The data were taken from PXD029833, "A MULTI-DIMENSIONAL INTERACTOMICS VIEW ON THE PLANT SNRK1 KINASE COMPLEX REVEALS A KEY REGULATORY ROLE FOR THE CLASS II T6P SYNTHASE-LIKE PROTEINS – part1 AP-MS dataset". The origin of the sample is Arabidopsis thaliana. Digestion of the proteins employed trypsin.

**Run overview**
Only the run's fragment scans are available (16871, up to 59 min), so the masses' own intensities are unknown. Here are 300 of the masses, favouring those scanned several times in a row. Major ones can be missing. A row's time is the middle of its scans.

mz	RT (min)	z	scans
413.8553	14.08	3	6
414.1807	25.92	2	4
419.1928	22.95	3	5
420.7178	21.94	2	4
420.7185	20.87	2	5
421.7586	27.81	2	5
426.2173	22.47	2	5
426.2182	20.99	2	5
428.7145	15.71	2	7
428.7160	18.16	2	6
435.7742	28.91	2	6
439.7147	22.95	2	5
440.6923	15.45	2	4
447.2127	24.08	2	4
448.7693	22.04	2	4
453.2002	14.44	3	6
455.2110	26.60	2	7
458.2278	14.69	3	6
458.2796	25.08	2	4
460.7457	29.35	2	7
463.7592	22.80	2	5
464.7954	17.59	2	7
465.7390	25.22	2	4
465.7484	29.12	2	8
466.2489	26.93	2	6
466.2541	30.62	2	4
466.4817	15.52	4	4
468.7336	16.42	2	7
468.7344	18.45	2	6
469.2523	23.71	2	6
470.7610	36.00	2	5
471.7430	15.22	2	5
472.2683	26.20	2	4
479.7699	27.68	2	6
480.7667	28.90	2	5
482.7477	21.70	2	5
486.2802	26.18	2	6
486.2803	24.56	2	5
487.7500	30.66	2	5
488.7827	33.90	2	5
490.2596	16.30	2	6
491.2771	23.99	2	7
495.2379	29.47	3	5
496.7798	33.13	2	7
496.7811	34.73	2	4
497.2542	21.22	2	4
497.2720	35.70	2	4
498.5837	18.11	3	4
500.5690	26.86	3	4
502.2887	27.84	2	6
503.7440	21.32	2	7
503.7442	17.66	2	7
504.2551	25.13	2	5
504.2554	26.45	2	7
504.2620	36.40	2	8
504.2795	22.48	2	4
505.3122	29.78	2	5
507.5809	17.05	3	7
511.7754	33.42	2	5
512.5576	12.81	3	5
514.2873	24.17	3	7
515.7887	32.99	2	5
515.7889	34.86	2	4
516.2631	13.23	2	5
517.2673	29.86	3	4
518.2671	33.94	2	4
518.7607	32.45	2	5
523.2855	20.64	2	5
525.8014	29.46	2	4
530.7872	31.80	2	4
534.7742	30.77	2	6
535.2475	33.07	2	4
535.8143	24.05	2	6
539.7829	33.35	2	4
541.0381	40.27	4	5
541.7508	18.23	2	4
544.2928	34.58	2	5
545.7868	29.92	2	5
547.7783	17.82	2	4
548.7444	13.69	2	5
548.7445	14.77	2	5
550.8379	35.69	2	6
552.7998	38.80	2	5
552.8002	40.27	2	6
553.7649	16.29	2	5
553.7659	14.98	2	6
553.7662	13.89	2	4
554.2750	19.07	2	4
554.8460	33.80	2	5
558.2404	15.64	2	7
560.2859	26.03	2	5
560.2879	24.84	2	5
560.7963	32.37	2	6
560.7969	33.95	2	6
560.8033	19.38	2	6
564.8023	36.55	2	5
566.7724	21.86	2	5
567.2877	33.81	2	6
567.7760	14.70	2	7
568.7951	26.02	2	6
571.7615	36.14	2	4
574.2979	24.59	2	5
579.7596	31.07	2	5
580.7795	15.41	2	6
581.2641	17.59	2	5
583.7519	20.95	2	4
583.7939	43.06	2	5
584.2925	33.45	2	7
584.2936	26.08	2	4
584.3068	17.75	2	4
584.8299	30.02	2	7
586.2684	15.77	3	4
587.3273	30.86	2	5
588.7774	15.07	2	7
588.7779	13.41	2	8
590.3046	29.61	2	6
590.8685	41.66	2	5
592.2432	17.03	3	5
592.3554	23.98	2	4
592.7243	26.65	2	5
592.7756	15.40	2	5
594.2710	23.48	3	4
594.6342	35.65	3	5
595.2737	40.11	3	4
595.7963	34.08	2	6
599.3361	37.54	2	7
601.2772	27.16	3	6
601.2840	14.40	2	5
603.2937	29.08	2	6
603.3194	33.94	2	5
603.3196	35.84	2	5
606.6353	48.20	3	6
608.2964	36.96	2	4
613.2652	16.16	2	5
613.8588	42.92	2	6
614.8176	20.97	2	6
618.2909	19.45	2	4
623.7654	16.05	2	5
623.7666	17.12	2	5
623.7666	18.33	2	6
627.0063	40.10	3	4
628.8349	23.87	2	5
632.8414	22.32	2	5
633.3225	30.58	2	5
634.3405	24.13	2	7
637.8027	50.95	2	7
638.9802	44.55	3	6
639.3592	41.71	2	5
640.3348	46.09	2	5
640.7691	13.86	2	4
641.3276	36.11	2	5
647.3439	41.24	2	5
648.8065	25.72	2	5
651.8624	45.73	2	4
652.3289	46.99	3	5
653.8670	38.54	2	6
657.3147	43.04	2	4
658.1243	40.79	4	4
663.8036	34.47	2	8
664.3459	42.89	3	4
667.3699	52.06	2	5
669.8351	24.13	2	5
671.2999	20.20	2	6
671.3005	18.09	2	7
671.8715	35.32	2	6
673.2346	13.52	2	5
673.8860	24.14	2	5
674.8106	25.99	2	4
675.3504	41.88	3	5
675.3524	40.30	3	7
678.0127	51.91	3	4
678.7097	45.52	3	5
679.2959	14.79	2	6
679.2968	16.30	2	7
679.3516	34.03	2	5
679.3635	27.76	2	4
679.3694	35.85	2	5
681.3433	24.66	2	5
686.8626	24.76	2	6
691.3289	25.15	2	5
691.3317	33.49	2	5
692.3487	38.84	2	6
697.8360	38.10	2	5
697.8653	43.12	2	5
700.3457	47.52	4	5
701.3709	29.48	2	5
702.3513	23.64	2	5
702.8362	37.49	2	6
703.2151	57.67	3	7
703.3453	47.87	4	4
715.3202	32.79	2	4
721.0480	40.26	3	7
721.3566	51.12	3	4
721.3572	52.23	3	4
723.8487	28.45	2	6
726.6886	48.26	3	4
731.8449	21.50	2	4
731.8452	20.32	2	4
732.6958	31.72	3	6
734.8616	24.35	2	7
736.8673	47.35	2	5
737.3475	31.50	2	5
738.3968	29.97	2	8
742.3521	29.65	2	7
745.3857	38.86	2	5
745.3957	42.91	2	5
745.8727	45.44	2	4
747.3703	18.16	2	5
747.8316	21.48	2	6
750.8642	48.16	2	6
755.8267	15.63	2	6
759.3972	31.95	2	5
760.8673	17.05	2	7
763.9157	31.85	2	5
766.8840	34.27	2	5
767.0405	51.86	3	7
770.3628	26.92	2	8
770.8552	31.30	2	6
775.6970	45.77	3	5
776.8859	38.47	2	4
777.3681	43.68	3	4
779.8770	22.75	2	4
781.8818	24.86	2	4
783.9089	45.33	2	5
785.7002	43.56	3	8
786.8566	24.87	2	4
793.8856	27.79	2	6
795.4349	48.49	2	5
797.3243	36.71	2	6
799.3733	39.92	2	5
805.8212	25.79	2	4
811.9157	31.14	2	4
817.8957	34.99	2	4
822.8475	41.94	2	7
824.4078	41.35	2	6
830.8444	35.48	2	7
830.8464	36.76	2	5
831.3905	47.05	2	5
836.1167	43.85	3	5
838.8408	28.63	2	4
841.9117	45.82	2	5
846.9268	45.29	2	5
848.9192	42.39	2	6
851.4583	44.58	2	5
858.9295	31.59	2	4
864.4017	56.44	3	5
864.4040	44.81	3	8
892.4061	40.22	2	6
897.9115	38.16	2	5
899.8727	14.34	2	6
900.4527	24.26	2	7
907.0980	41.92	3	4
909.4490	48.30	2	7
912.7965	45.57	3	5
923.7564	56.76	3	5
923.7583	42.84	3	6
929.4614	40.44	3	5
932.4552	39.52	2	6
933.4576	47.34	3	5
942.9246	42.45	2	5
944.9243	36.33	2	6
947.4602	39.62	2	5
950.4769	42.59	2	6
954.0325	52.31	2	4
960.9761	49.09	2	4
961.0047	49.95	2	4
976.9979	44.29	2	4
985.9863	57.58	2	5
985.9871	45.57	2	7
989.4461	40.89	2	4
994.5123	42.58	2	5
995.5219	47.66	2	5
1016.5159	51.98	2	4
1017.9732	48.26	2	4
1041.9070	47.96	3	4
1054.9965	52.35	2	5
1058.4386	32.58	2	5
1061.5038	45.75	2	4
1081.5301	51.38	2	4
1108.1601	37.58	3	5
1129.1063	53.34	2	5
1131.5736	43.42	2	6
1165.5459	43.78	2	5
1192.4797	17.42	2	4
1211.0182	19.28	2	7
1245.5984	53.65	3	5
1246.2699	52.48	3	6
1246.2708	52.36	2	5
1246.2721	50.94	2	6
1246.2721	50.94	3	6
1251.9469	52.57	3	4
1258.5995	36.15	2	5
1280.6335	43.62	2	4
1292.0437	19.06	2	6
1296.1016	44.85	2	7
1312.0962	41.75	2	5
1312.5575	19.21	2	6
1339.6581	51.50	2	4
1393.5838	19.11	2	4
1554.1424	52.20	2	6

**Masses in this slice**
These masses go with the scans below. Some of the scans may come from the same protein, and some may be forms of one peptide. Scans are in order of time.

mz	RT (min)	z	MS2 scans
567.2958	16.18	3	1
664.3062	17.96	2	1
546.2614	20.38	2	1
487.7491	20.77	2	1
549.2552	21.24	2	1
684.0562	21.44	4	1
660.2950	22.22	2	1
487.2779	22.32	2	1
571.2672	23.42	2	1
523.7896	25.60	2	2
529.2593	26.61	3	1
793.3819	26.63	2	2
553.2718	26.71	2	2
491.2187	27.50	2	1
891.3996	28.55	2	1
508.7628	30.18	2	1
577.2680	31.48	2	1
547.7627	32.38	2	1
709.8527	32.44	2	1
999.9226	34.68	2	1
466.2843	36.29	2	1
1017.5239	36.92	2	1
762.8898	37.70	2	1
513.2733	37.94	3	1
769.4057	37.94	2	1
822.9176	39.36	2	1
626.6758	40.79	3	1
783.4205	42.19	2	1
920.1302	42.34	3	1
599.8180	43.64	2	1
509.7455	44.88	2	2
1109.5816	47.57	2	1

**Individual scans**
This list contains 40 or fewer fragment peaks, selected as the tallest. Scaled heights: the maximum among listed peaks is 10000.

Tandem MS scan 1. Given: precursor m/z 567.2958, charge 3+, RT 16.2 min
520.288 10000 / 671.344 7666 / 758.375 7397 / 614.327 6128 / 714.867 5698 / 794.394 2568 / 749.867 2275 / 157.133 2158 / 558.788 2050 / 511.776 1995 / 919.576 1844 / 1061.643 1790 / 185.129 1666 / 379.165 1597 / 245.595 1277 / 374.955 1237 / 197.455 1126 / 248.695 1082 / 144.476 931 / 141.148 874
Interpretation: LASSNSTPPTSRPSAAR [90%]
Protein: DNA replication licensing factor MCM4 (MCM4, Q0WVF5)
Fragment matches: 157.133 (a2); 185.129 (b2); 511.776 (y10-NH3²⁺); 520.288 (y10²⁺); 614.327 (y12²⁺); 671.344 (y13²⁺); 714.867 (y14²⁺); 749.867 (y15-NH3²⁺); 758.375 (b8)

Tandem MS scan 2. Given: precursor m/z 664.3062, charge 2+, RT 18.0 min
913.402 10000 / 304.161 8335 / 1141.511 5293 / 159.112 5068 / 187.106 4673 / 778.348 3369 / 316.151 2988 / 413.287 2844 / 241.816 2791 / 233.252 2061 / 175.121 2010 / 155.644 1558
Interpretation: SVEVEEHVDER [90%]
Protein: SKP1-like protein 21 (ASK21, Q8LF97)
Fragment matches: 159.112 (a2); 175.121 (y1); 187.106 (b2); 304.161 (y2); 316.151 (b3); 913.402 (y7); 1141.511 (y9)

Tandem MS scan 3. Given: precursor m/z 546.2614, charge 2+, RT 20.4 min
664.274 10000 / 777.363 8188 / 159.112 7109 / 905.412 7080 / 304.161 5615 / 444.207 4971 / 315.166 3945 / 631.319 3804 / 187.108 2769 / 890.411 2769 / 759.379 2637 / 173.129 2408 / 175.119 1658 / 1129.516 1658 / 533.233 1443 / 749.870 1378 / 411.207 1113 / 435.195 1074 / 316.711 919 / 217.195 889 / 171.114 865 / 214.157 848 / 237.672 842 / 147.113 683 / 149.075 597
Interpretation: SVQIMNDER [99%]
Protein: FCS-Like Zinc finger 13 (FLZ13, Q8GRN0)
Fragment matches: 159.112 (a2); 175.119 (y1); 187.108 (b2); 304.161 (y2); 315.166 (b3); 444.207 (y7-H2O²⁺); 533.233 (y4); 664.274 (y5); 777.363 (y6); 905.412 (y7)

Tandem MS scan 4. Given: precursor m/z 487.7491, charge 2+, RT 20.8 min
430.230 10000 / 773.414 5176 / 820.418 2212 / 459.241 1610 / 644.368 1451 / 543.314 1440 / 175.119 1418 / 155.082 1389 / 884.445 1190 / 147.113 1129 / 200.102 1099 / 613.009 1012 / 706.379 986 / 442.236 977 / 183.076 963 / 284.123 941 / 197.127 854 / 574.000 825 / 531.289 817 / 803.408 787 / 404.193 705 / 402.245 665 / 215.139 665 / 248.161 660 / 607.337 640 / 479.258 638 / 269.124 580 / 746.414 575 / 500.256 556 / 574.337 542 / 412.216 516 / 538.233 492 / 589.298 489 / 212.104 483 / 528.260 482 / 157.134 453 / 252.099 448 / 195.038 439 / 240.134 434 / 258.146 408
Interpretation: GPNYIPGEK [99%]
Protein: Elongation factor 2 (LOS1, Q9ASR1)
Fragment matches: 147.113 (y1); 155.082 (b2); 212.104 (int PN); 252.099 (b3-NH3); 258.146 (y2-H2O); 269.124 (b3); 284.123 (int PGE); 412.216 (y4-H2O); 430.230 (y4); 459.241 (y8²⁺); 543.314 (y5); 706.379 (y6); 820.418 (y7)

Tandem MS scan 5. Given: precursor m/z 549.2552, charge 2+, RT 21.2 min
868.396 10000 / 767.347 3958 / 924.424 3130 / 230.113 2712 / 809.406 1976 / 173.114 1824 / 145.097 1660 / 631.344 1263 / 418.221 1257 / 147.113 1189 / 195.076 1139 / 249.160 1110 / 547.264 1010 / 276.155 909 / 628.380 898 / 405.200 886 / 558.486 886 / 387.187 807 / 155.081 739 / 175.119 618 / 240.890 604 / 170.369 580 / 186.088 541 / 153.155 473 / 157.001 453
Interpretation: TQTGYEWGR [99%]
Protein: Pre-mRNA-processing-splicing factor 8A (PRP8A, Q9SSD2)
Fragment matches: 175.119 (y1); 230.113 (b2); 418.221 (y3); 547.264 (y4); 767.347 (y6); 868.396 (y7)

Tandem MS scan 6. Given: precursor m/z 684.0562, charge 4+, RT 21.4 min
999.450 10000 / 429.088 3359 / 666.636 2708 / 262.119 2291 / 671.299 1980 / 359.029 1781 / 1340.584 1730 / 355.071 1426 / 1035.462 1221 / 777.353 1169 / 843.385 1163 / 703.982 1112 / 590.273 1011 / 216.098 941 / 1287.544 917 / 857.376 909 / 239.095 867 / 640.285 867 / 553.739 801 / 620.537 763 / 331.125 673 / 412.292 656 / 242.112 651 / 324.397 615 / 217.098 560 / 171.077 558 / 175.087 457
Interpretation: FNTSASQPSESKEPHAEESSEAMPR [60%]
Protein: Uncharacterized protein At5g13310 (T31B5_130, Q9LYU5), if the peptide is right
Fragment matches: 216.098 (int NT); 262.119 (b2); 553.739 (y10²⁺); 666.636 (y18³⁺); 777.353 (y7); 999.450 (y18²⁺); 1340.584 (y12)

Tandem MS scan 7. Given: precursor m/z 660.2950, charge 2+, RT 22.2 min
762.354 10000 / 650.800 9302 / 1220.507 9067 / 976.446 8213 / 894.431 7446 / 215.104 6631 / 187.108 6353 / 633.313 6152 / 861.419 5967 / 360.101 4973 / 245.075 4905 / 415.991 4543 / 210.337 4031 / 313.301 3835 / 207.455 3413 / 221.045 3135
Interpretation: VDEDVELDEEK [99%]
Protein: DNA replication licensing factor MCM4 (MCM4, Q0WVF5)
Fragment matches: 187.108 (a2); 215.104 (b2); 245.075 (int DE); 360.101 (int DED); 633.313 (y5); 762.354 (y6); 861.419 (y7); 976.446 (y8); 1220.507 (y10)

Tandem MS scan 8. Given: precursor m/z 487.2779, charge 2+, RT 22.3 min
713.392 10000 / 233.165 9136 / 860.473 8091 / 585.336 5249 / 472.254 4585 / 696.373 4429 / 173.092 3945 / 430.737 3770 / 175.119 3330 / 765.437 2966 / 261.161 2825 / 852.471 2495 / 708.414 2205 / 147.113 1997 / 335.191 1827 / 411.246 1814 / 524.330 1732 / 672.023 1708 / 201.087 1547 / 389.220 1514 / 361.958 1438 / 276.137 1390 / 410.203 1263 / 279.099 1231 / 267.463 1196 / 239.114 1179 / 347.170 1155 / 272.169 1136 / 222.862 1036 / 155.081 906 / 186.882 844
Interpretation: IFQIHTSK [99%]
Protein: 26S proteasome regulatory subunit 4 homolog A (RPT2A, Q9SZD4) (or a close relative)
Fragment matches: 147.113 (y1); 233.165 (a2); 239.114 (int HT); 261.161 (b2); 276.137 (int FQ); 335.191 (y3); 389.220 (b3); 430.737 (y7²⁺); 472.254 (y4); 585.336 (y5); 696.373 (y6-NH3); 713.392 (y6); 860.473 (y7)
Likely co-fragmented peptide: AEYDESGPSIVHR, 3+, precursor 487.23. Ions: 175.119 (y1); 201.087 (b2); 411.246 (y3); 524.330 (y4); 708.414 (y6); 765.437 (y7); 852.471 (y8)

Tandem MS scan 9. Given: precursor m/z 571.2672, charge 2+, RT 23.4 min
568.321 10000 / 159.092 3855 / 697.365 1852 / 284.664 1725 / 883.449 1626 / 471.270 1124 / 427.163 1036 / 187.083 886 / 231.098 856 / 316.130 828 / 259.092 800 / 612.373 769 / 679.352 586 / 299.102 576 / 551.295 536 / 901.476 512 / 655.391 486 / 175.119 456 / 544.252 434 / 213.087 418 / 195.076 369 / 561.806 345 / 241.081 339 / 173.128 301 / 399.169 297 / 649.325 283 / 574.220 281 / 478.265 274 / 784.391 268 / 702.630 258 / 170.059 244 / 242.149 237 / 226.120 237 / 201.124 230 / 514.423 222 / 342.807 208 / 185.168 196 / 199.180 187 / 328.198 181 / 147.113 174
Interpretation: EEWEPPQAR [99%]
Protein: Eukaryotic translation initiation factor 3 subunit B (TIF3B1, Q9C5Z1)
Fragment matches: 159.092 (immonium W); 175.119 (y1); 226.120 (int PQ); 231.098 (a2); 241.081 (b2-H2O); 259.092 (b2); 284.664 (y5²⁺); 316.130 (int EW); 427.163 (b3-H2O); 471.270 (y4); 551.295 (y5-NH3); 568.321 (y5); 574.220 (b4); 679.352 (y6-H2O); 697.365 (y6); 883.449 (y7)

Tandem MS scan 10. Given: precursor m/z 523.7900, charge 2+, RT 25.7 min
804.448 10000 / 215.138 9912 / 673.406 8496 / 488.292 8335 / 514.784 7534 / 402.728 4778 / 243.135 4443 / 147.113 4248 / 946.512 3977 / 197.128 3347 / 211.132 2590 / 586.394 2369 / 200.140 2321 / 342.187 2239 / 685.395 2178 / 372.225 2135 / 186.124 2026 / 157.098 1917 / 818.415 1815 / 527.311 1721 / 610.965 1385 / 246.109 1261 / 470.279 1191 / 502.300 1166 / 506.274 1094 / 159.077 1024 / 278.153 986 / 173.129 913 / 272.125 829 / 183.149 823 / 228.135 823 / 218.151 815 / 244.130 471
Interpretation: ELMGKPLMK [98%]
Protein: Elongation factor 2 (LOS1, Q9ASR1)
Fragment matches: 147.113 (y1); 186.124 (int GK); 215.138 (a2); 243.135 (b2); 278.153 (y2); 342.187 (int PLM); 402.728 (y7²⁺); 470.279 (y4-H2O); 488.292 (y4); 514.784 (prec-H2O²⁺); 673.406 (y6); 804.448 (y7)

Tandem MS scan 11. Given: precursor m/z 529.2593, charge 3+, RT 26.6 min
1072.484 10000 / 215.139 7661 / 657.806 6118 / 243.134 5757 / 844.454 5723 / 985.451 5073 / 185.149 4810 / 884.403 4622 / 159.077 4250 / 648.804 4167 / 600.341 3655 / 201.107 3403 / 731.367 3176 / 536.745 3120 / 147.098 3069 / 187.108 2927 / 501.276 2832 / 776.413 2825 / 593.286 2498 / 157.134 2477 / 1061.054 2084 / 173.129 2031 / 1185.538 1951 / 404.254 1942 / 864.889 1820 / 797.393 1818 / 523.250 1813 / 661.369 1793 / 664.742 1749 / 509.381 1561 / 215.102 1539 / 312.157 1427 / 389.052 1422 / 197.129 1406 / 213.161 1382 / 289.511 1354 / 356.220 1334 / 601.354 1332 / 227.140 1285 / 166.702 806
Interpretation: SAIELSTSDYDKEK [99%]
Protein: Chaperonin CPN60, mitochondrial (CPN60, P29197)
Fragment matches: 159.077 (b2); 356.220 (int IEL); 404.254 (y3); 536.745 (y9²⁺); 593.286 (y10²⁺); 648.804 (y11-H2O²⁺); 657.806 (y11²⁺); 884.403 (y7); 985.451 (y8); 1072.484 (y9)

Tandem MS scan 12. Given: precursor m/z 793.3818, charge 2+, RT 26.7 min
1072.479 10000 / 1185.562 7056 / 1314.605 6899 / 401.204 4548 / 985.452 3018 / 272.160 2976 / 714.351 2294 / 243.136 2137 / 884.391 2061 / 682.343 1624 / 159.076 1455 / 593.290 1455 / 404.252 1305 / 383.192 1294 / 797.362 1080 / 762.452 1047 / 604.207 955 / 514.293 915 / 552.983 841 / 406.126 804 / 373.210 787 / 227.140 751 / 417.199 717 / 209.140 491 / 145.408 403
The same neutral mass as scan 11, in a different charge state and at about the same time. Shared peaks include scan 11's b2, y3, y7, y8, y9 and y10²⁺.
Interpretation: SAIELSTSDYDKEK [99%]
Protein: Chaperonin CPN60, mitochondrial (CPN60, P29197)
Fragment matches: 159.076 (b2); 243.136 (int IE); 272.160 (b3); 373.210 (a4); 383.192 (b4-H2O); 401.204 (b4); 404.252 (y3); 514.293 (b5); 593.290 (y10²⁺); 682.343 (y5); 714.351 (y12²⁺); 797.362 (y6); 884.391 (y7); 985.452 (y8); 1072.479 (y9); 1185.562 (y10); 1314.605 (y11)

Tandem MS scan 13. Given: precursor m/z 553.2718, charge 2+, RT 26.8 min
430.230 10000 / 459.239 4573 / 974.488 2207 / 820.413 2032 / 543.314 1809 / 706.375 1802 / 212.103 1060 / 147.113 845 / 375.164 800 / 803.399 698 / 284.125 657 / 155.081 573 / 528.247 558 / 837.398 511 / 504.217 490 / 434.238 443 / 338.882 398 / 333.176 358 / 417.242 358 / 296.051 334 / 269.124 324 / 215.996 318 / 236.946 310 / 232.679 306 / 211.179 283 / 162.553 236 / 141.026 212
Relative to scan 4, this peptide measures about 131.05 Da heavier. Shared peaks include scan 4's y1, y4, y5, y6, y7 and y8²⁺.
Interpretation: MGPNYIPGEK [99%]
Protein: Elongation factor 2 (LOS1, Q9ASR1)
Fragment matches: 147.113 (y1); 155.081 (int GP); 212.103 (int PN); 269.124 (int GPN); 284.125 (int PGE); 333.176 (y3); 375.164 (int PNY); 430.230 (y4); 459.239 (y8²⁺); 543.314 (y5); 706.375 (y6); 803.399 (y7-NH3); 820.413 (y7); 974.488 (y9)

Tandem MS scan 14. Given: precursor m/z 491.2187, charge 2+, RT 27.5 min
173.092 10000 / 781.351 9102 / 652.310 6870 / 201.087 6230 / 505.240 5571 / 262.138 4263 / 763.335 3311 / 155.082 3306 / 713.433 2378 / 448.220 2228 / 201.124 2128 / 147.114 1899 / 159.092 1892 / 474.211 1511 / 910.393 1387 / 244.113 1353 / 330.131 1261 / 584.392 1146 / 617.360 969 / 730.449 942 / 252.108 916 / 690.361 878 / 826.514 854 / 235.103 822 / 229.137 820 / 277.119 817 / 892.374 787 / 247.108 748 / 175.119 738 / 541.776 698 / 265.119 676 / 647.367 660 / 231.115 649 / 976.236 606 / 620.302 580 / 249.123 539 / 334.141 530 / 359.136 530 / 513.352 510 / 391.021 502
Interpretation: AEEFGWDK [99%]
Protein: Elongation factor 2 (LOS1, Q9ASR1)
Fragment matches: 147.114 (y1); 159.092 (immonium W); 173.092 (a2); 201.087 (b2); 249.123 (int EF-CO); 262.138 (y2); 277.119 (int EF); 330.131 (b3); 334.141 (int EFG); 359.136 (int GWD); 448.220 (y3); 505.240 (y4); 652.310 (y5); 763.335 (y6-H2O); 781.351 (y6); 892.374 (y7-H2O); 910.393 (y7)

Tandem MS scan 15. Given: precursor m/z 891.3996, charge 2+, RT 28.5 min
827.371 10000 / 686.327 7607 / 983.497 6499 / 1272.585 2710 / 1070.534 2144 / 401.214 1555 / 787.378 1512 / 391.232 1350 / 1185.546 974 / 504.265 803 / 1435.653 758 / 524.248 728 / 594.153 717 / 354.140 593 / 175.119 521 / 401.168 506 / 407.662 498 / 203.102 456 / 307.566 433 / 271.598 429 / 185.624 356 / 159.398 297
Interpretation: TTGSYSDSPVTPGMPER [99%]
Protein: Twinkle homolog protein, chloroplastic/mitochondrial (At1g30680, B5X582)
Fragment matches: 175.119 (y1); 203.102 (b2); 401.214 (y3); 686.327 (y6); 787.378 (y7); 983.497 (y9); 1070.534 (y10); 1185.546 (y11); 1272.585 (y12); 1435.653 (y13)

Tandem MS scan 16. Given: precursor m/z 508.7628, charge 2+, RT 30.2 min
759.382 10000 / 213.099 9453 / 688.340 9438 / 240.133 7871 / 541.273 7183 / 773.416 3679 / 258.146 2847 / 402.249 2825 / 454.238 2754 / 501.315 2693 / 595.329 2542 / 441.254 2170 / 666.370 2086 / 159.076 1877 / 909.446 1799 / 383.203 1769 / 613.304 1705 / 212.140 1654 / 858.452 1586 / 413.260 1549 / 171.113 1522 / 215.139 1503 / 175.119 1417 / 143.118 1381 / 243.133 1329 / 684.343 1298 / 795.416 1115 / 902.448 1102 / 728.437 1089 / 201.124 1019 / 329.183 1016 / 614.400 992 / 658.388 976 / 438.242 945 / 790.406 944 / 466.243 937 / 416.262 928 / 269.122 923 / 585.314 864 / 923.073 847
Interpretation: GTVAFSAGLHG [99%]
Protein: Elongation factor 2 (LOS1, Q9ASR1)
Fragment matches: 143.118 (int VA-CO); 159.076 (b2); 171.113 (int VA); 201.124 (int TV); 213.099 (y2); 240.133 (b3-H2O); 258.146 (b3); 329.183 (b4); 383.203 (y4); 454.238 (y5); 541.273 (y6); 688.340 (y7); 759.382 (y8); 858.452 (y9)

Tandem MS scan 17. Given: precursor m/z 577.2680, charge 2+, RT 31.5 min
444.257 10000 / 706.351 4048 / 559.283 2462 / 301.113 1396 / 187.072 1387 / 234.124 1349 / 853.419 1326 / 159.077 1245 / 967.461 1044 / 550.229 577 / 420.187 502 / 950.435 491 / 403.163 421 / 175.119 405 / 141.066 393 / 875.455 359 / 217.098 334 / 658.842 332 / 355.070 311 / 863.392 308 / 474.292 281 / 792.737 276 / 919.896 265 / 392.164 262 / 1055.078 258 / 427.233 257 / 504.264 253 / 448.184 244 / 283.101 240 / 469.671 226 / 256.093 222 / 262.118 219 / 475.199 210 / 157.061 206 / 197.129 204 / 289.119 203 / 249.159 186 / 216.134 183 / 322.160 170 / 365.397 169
Interpretation: GENFFDPATR [99%]
Protein: Elongation factor 2 (LOS1, Q9ASR1)
Fragment matches: 159.077 (a2); 175.119 (y1); 187.072 (b2); 234.124 (int NF-CO); 262.118 (int NF); 283.101 (b3-H2O); 301.113 (b3); 420.187 (a4); 427.233 (y4-NH3); 444.257 (y4); 448.184 (b4); 559.283 (y5); 706.351 (y6); 853.419 (y7); 950.435 (y8-NH3); 967.461 (y8)

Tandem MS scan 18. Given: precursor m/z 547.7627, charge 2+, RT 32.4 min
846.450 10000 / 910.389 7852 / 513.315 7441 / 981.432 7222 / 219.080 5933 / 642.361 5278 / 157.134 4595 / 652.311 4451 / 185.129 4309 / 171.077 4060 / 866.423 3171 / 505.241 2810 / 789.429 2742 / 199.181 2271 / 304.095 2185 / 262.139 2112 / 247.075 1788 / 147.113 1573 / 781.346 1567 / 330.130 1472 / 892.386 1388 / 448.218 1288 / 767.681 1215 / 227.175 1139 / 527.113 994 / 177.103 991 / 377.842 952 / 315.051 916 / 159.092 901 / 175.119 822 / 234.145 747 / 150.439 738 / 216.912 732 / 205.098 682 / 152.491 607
Against scan 14, the neutral mass is about 113.09 Da heavier. The peaks in common include that scan's y1, y2, y3, y4, y5, y6 and y7.
Interpretation: LAEEFGWDK [99%]
Protein: Elongation factor 2 (LOS1, Q9ASR1)
Fragment matches: 147.113 (y1); 157.134 (a2); 159.092 (immonium W); 177.103 (int FG-CO); 185.129 (b2); 205.098 (int FG); 262.139 (y2); 330.130 (int AEE); 448.218 (y3); 505.241 (y4); 652.311 (y5); 781.346 (y6); 892.386 (y7-H2O); 910.389 (y7); 981.432 (y8)

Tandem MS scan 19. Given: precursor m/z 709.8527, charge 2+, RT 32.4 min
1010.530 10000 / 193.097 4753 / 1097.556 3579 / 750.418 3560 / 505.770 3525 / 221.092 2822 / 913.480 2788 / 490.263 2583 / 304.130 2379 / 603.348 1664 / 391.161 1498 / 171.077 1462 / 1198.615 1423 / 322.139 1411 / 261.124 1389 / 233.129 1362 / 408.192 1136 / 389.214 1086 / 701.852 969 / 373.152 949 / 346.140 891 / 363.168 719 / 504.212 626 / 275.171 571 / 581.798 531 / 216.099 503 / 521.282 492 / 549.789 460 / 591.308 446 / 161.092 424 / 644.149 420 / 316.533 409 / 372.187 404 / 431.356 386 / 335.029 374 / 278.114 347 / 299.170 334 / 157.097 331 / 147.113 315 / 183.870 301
Interpretation: GYTSPYFITNQK [99%]
Protein: Chaperonin CPN60, mitochondrial (CPN60, P29197)
Fragment matches: 147.113 (y1); 193.097 (a2); 216.099 (int TN); 221.092 (b2); 233.129 (int PY-CO); 261.124 (int PY); 275.171 (y2); 304.130 (b3-H2O); 322.139 (b3); 372.187 (y3-NH3); 389.214 (y3); 391.161 (b4-H2O); 408.192 (int PYF); 490.263 (y4); 505.770 (y8²⁺); 603.348 (y5); 750.418 (y6); 913.480 (y7); 1010.530 (y8); 1097.556 (y9); 1198.615 (y10)

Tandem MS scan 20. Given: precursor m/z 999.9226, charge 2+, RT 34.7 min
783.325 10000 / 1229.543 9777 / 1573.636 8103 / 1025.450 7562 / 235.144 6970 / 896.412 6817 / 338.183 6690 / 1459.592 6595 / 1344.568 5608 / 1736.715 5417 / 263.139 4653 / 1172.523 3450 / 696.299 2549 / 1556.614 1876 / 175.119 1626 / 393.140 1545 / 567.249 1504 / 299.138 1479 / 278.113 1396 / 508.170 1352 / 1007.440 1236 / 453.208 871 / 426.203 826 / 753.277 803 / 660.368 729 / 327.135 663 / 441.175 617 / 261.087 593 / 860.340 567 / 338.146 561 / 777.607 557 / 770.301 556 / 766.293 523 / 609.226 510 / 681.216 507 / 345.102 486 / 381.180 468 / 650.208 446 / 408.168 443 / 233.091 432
Interpretation: VYYNDDGFELSENDYR [99%]
Protein: FCS-Like Zinc finger 13 (FLZ13, Q8GRN0)
Fragment matches: 175.119 (y1); 235.144 (a2); 263.139 (b2); 278.113 (int YN); 299.138 (int YY-CO); 327.135 (int YY); 338.183 (y2); 345.102 (int NDD); 393.140 (int YND); 426.203 (b3); 441.175 (int YYN); 453.208 (y3); 508.170 (int YNDD); 567.249 (y4); 696.299 (y5); 753.277 (b6-NH3); 766.293 (y6-NH3); 770.301 (b6); 783.325 (y6); 860.340 (y14-NH3²⁺); 896.412 (y7); 1007.440 (y8-H2O); 1025.450 (y8); 1172.523 (y9); 1229.543 (y10); 1344.568 (y11); 1459.592 (y12); 1556.614 (y13-NH3); 1573.636 (y13); 1736.715 (y14)

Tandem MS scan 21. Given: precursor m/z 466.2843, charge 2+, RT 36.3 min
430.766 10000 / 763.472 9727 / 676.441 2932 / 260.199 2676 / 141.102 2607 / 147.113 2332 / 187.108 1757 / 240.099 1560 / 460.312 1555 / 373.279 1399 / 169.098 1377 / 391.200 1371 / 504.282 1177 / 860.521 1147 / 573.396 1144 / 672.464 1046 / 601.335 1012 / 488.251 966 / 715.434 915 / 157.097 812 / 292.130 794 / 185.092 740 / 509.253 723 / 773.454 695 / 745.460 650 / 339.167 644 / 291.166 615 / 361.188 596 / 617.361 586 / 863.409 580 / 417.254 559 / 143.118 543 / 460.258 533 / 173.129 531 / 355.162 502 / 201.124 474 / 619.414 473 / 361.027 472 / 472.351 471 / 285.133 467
Interpretation: APSGFVLLK [99%]
Protein: 26S proteasome non-ATPase regulatory subunit 1 homolog A (RPN2A, O48844)
Fragment matches: 141.102 (a2); 147.113 (y1); 157.097 (int PS-CO); 169.098 (b2); 185.092 (int PS); 260.199 (y2); 292.130 (int SGF); 373.279 (y3); 391.200 (int SGFV); 417.254 (int GFVL); 430.766 (y8²⁺); 472.351 (y4); 488.251 (int PSGFV); 601.335 (int PSGFVL); 619.414 (y5); 676.441 (y6); 745.460 (y7-H2O); 763.472 (y7); 860.521 (y8)

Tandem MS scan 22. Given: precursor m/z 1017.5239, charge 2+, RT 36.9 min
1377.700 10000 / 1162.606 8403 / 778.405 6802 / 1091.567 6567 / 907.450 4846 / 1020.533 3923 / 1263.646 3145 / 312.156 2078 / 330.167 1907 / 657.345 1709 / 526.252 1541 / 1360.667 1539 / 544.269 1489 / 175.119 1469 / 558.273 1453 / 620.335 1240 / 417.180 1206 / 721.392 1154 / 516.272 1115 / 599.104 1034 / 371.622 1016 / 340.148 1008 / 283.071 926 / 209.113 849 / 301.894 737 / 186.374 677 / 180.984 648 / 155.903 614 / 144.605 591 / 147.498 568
Interpretation: LSELDVNTAALEGTSSTVAR [99%]
Protein: DNA-directed RNA polymerase I subunit rpa49 (AN1_LOCUS12753, A0A654F700)
Fragment matches: 175.119 (y1); 312.156 (b3-H2O); 330.167 (b3); 516.272 (y5-NH3); 558.273 (b5); 620.335 (y6); 657.345 (b6); 721.392 (y7); 778.405 (y8); 907.450 (y9); 1020.533 (y10); 1091.567 (y11); 1162.606 (y12); 1263.646 (y13); 1360.667 (y14-NH3); 1377.700 (y14)

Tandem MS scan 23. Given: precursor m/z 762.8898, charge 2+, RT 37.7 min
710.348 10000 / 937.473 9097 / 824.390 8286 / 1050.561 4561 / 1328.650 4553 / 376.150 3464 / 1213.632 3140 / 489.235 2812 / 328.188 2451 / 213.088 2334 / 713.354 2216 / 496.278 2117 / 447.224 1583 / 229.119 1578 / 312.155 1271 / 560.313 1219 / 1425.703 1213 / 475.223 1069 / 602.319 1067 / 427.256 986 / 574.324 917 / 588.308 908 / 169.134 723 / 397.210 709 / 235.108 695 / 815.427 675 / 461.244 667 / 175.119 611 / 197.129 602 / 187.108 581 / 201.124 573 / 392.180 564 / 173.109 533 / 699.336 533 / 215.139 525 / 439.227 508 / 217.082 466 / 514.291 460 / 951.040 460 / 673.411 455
Interpretation: VPDYLLNPSSYTR [99%]
Protein: Uncharacterized protein At5g13310 (T31B5_130, Q9LYU5)
Fragment matches: 169.134 (a2); 175.119 (y1); 197.129 (b2); 213.088 (int PD); 312.155 (b3); 376.150 (int PDY); 392.180 (int DYL); 439.227 (y3); 447.224 (a4); 475.223 (b4); 489.235 (int PDYL); 588.308 (b5); 602.319 (int PDYLL); 710.348 (y6); 713.354 (y12²⁺); 815.427 (b7); 824.390 (y7); 937.473 (y8); 1050.561 (y9); 1213.632 (y10); 1328.650 (y11); 1425.703 (y12)

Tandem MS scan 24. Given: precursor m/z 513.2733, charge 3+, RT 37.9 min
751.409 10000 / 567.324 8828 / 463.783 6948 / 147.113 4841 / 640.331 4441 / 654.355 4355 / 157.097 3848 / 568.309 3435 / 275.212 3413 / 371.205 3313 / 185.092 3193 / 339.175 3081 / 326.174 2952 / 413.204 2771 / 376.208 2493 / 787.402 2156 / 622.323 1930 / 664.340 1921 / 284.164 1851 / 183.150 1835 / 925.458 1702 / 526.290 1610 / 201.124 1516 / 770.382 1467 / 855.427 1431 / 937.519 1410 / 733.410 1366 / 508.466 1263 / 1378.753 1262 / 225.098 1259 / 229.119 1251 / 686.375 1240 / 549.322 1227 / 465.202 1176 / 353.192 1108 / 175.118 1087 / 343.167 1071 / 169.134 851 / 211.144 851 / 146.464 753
Interpretation: SPLDLNFPSPVHSK [98%]
Protein: FCS-Like Zinc finger 13 (FLZ13, Q8GRN0)
Fragment matches: 147.113 (y1); 157.097 (a2); 183.150 (int PL-CO); 185.092 (b2); 201.124 (int LD-CO); 211.144 (int PL); 225.098 (int HS); 229.119 (int LD); 284.164 (y5²⁺); 326.174 (int PLD); 353.192 (y3-H2O); 371.205 (y3); 376.208 (y7²⁺); 413.204 (b4); 526.290 (b5); 567.324 (y5); 622.323 (b6-H2O); 640.331 (b6); 654.355 (y6); 751.409 (y7); 787.402 (b7)

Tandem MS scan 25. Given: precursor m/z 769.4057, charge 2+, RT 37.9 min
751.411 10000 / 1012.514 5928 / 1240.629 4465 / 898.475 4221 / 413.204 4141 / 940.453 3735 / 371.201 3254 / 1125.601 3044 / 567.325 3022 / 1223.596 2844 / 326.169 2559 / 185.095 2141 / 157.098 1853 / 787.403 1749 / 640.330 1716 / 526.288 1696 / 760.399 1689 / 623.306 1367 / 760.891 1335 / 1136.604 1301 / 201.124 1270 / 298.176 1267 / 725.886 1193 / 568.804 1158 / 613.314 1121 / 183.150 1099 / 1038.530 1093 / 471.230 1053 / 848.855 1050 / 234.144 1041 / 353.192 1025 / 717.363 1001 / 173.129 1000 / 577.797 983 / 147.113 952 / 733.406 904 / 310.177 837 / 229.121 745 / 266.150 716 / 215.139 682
Same neutral mass as scan 24, in a different charge state and at about the same time. The peaks in common include that scan's b4, b5, b6, b7, y1, y3, y5 and y7.
Interpretation: SPLDLNFPSPVHSK [99%]
Protein: FCS-Like Zinc finger 13 (FLZ13, Q8GRN0)
Fragment matches: 147.113 (y1); 157.098 (a2); 185.095 (b2); 201.124 (int LD-CO); 229.121 (int LD); 234.144 (y2); 298.176 (b3); 326.169 (int PLD); 353.192 (y3-H2O); 371.201 (y3); 413.204 (b4); 526.288 (b5); 567.325 (y5); 623.306 (b6-NH3); 640.330 (b6); 717.363 (y13-NH3²⁺); 725.886 (y13²⁺); 733.406 (y7-H2O); 751.411 (y7); 760.399 (prec-H2O²⁺); 760.891 (prec-NH3²⁺); 787.403 (b7); 898.475 (y8); 1012.514 (y9); 1125.601 (y10); 1223.596 (y11-NH3); 1240.629 (y11)

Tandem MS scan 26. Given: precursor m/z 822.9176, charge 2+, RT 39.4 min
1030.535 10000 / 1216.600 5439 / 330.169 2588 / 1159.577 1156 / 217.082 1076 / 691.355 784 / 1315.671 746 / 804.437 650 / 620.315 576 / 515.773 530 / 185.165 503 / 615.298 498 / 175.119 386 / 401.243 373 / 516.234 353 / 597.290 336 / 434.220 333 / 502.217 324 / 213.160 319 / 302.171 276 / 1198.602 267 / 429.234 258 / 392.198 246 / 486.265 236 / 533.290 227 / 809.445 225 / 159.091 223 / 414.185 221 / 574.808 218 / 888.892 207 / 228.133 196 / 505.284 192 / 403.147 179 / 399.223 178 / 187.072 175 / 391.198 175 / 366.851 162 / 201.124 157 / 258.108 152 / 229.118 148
Interpretation: TDLVGEPELASVMQR [99%]
Protein: At1g15730/F7H2_7 (At1g15730, Q9LMR1)
Fragment matches: 175.119 (y1); 185.165 (int LV-CO); 187.072 (int GE); 201.124 (int DL-CO); 213.160 (int LV); 217.082 (b2); 229.118 (int DL); 302.171 (a3); 330.169 (b3); 399.223 (int LVGE); 401.243 (a4); 429.234 (b4); 434.220 (y3); 515.773 (y9²⁺); 533.290 (y4); 597.290 (b6-H2O); 615.298 (b6); 620.315 (y5); 691.355 (y6); 804.437 (y7); 1030.535 (y9); 1159.577 (y10); 1198.602 (y11-H2O); 1216.600 (y11); 1315.671 (y12)

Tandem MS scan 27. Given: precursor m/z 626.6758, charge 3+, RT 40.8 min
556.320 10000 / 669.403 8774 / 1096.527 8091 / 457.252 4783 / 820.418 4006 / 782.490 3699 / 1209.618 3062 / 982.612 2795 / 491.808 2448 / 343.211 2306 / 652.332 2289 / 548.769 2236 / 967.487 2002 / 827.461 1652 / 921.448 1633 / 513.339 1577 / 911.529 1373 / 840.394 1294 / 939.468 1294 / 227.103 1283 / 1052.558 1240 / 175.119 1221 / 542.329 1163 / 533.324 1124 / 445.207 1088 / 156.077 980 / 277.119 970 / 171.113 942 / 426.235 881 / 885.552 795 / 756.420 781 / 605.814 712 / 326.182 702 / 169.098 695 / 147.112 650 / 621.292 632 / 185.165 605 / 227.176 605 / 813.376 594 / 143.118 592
Interpretation: KAPEPEPAFEILVNPAR [99%]
Protein: 26S proteasome non-ATPase regulatory subunit 1 homolog A (RPN2A, O48844)
Fragment matches: 169.098 (int AP); 175.119 (y1); 227.103 (int PE); 227.176 (int IL); 277.119 (int FE); 326.182 (y3-NH3); 343.211 (y3); 426.235 (b4); 445.207 (int EPAF); 457.252 (y4); 548.769 (b10²⁺); 556.320 (y5); 621.292 (int PEPEPA); 652.332 (b6); 669.403 (y6); 782.490 (y7); 820.418 (b8); 911.529 (y8); 967.487 (b9); 1096.527 (b10); 1209.618 (b11)

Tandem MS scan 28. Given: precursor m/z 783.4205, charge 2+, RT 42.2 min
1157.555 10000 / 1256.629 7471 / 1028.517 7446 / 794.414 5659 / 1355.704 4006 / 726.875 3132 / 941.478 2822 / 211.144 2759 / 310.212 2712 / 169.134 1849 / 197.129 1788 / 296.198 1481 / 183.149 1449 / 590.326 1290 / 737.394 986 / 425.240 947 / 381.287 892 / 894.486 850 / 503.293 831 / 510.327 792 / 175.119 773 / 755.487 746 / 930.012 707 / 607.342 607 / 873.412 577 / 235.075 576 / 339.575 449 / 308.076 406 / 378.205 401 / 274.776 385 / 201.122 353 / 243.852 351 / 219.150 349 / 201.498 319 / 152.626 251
Interpretation: LPVVESFGFSSQLR [99%]
Protein: Elongation factor 2 (LOS1, Q9ASR1)
Fragment matches: 169.134 (int PV-CO); 175.119 (y1); 183.149 (a2); 197.129 (int PV); 211.144 (b2); 296.198 (int PVV); 310.212 (b3); 425.240 (int PVVE); 503.293 (y4); 590.326 (y5); 607.342 (b6-H2O); 726.875 (y13²⁺); 737.394 (y6); 794.414 (y7); 941.478 (y8); 1028.517 (y9); 1157.555 (y10); 1256.629 (y11); 1355.704 (y12)

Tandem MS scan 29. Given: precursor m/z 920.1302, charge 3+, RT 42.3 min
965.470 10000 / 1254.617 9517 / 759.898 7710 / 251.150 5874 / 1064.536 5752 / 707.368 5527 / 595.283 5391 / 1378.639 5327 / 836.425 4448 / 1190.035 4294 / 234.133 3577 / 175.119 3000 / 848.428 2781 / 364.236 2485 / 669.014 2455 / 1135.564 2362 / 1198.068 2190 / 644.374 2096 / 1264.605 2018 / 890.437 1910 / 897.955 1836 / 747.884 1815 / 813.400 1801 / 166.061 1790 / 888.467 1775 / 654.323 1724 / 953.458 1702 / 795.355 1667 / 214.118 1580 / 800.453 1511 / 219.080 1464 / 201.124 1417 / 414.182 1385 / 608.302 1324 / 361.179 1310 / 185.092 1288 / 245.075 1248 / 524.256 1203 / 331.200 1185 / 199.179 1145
Interpretation: LHLDEVKPEGYVNEAVEQIAYADR [99%]
Protein: At1g15730/F7H2_7 (At1g15730, Q9LMR1)
Fragment matches: 175.119 (y1); 214.118 (int VN); 245.075 (int DE); 251.150 (b2); 361.179 (y3); 364.236 (b3); 595.283 (y5); 608.302 (b5); 707.368 (b6); 747.884 (b13²⁺); 836.425 (y7); 953.458 (b17-NH3²⁺); 965.470 (y8); 1064.536 (y9); 1135.564 (y10); 1198.068 (y21²⁺); 1254.617 (y22²⁺); 1264.605 (y11)

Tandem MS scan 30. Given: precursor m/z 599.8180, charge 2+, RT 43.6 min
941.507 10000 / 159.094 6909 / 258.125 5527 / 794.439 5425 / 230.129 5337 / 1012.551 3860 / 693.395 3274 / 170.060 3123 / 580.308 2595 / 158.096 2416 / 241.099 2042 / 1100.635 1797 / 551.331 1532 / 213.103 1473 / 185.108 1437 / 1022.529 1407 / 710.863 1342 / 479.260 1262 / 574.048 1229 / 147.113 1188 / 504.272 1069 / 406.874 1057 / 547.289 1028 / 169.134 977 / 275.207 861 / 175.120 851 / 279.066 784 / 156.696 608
Interpretation: WAFTLTNFAK [99%]
Protein: Elongation factor 2 (LOS1, Q9ASR1)
Fragment matches: 147.113 (y1); 159.094 (immonium W); 230.129 (a2); 258.125 (b2); 479.260 (y4); 580.308 (y5); 693.395 (y6); 794.439 (y7); 941.507 (y8); 1012.551 (y9)

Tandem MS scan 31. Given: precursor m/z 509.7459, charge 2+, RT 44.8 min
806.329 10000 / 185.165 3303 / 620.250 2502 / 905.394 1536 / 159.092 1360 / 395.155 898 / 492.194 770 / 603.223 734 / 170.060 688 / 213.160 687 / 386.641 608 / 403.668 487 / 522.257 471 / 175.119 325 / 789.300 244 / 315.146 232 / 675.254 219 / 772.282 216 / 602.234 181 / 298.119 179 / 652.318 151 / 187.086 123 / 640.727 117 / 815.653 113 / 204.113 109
Interpretation: LVWNEDDK [90%]
Protein: Transcription factor bHLH13 (BHLH13, Q9LNJ5)
Fragment matches: 159.092 (immonium W); 185.165 (a2); 213.160 (b2); 395.155 (y6-NH3²⁺); 403.668 (y6²⁺); 602.234 (y5-H2O); 603.223 (y5-NH3); 620.250 (y5); 789.300 (y6-NH3); 806.329 (y6); 905.394 (y7)

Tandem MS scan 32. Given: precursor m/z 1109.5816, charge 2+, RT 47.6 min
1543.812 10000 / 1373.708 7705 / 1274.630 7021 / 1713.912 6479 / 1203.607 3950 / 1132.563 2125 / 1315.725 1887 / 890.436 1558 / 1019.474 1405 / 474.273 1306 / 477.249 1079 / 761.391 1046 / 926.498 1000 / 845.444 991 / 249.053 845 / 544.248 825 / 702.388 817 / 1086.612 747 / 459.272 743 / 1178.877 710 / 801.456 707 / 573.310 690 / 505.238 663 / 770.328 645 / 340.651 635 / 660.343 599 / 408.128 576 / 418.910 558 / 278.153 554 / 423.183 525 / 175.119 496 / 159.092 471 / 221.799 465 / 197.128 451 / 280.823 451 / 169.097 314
Interpretation: FGSGGVGLGIVAALEETSNGINR [99%]
Protein: FCS-Like Zinc finger 13 (FLZ13, Q8GRN0)
Fragment matches: 175.119 (y1); 459.272 (y4); 477.249 (a6); 505.238 (b6); 544.248 (b7-H2O); 573.310 (y5); 660.343 (y6); 761.391 (y7); 845.444 (b10); 890.436 (y8); 926.498 (b11-H2O); 1019.474 (y9); 1086.612 (b13); 1132.563 (y10); 1203.607 (y11); 1274.630 (y12); 1373.708 (y13); 1543.812 (y15); 1713.912 (y17)

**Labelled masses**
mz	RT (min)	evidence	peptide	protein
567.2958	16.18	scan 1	LASSNSTPPTSRPSAAR	MCM4
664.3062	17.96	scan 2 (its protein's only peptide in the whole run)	SVEVEEHVDER	ASK21 (rests on one peptide)
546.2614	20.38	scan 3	SVQIMNDER	FLZ13
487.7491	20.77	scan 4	GPNYIPGEK	LOS1
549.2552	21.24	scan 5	TQTGYEWGR	PRP8A
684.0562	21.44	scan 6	FNTSASQPSESKEPHAEESSEAMPR (uncertain)	Uncharacterized protein At5g13310 (Q9LYU5), if the peptide is right
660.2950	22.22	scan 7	VDEDVELDEEK	MCM4
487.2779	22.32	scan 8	IFQIHTSK	RPT2A (or a close relative)
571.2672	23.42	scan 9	EEWEPPQAR	TIF3B1
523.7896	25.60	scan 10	ELMGKPLMK	LOS1
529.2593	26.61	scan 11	SAIELSTSDYDKEK	CPN60
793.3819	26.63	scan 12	SAIELSTSDYDKEK	CPN60
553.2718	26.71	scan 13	MGPNYIPGEK	LOS1
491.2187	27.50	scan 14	AEEFGWDK	LOS1
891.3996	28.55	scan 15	TTGSYSDSPVTPGMPER	At1g30680
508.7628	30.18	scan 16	GTVAFSAGLHG	LOS1
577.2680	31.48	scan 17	GENFFDPATR	LOS1
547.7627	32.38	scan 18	LAEEFGWDK	LOS1
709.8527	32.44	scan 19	GYTSPYFITNQK	CPN60
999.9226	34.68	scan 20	VYYNDDGFELSENDYR	FLZ13
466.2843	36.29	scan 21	APSGFVLLK	RPN2A
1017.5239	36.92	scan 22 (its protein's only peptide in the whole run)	LSELDVNTAALEGTSSTVAR	DNA-directed RNA polymerase I subunit rpa49 (A0A654F700) (rests on one peptide)
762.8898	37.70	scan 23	VPDYLLNPSSYTR	Uncharacterized protein At5g13310 (Q9LYU5)
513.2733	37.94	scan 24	SPLDLNFPSPVHSK	FLZ13
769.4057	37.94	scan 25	SPLDLNFPSPVHSK	FLZ13
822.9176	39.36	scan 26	TDLVGEPELASVMQR	At1g15730/F7H2_7 (Q9LMR1)
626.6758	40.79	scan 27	KAPEPEPAFEILVNPAR	RPN2A
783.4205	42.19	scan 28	LPVVESFGFSSQLR	LOS1
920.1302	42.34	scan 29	LHLDEVKPEGYVNEAVEQIAYADR	At1g15730/F7H2_7 (Q9LMR1)
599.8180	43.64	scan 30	WAFTLTNFAK	LOS1
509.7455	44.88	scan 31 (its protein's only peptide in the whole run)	LVWNEDDK	BHLH13 (rests on one peptide)
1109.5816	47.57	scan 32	FGSGGVGLGIVAALEETSNGINR	FLZ13

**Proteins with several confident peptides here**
- Scans 1 and 7: 2 peptides of DNA replication licensing factor MCM4 (MCM4, Q0WVF5). These scans cover residues 59-75 and 412-422 of its 847 residues.
- Scans 3, 20, 24, 25 and 32: 4 peptides of FCS-Like Zinc finger 13 (FLZ13, Q8GRN0). These scans cover residues 38-51, 53-75, 109-124 and 182-190 of its 222 residues.
- Scans 4, 10, 13, 14, 16, 17, 18, 28 and 30: 9 peptides of Elongation factor 2 (LOS1, Q9ASR1). These scans cover residues 207-227, 246-255, 311-319, 412-421, 620-628 and 773-786 of its 843 residues.
- Scans 11, 12 and 19: 2 peptides of Chaperonin CPN60, mitochondrial (CPN60, P29197). These scans cover residues 228-239 and 381-394 of its 577 residues.
- Scans 21 and 27: 2 peptides of 26S proteasome non-ATPase regulatory subunit 1 homolog A (RPN2A, O48844). These scans cover residues 903-919 and 942-950 of its 1004 residues.
- Scans 26 and 29: 2 peptides of At1g15730/F7H2_7 (At1g15730, Q9LMR1). These scans cover residues 225-248 and 254-268 of its 448 residues.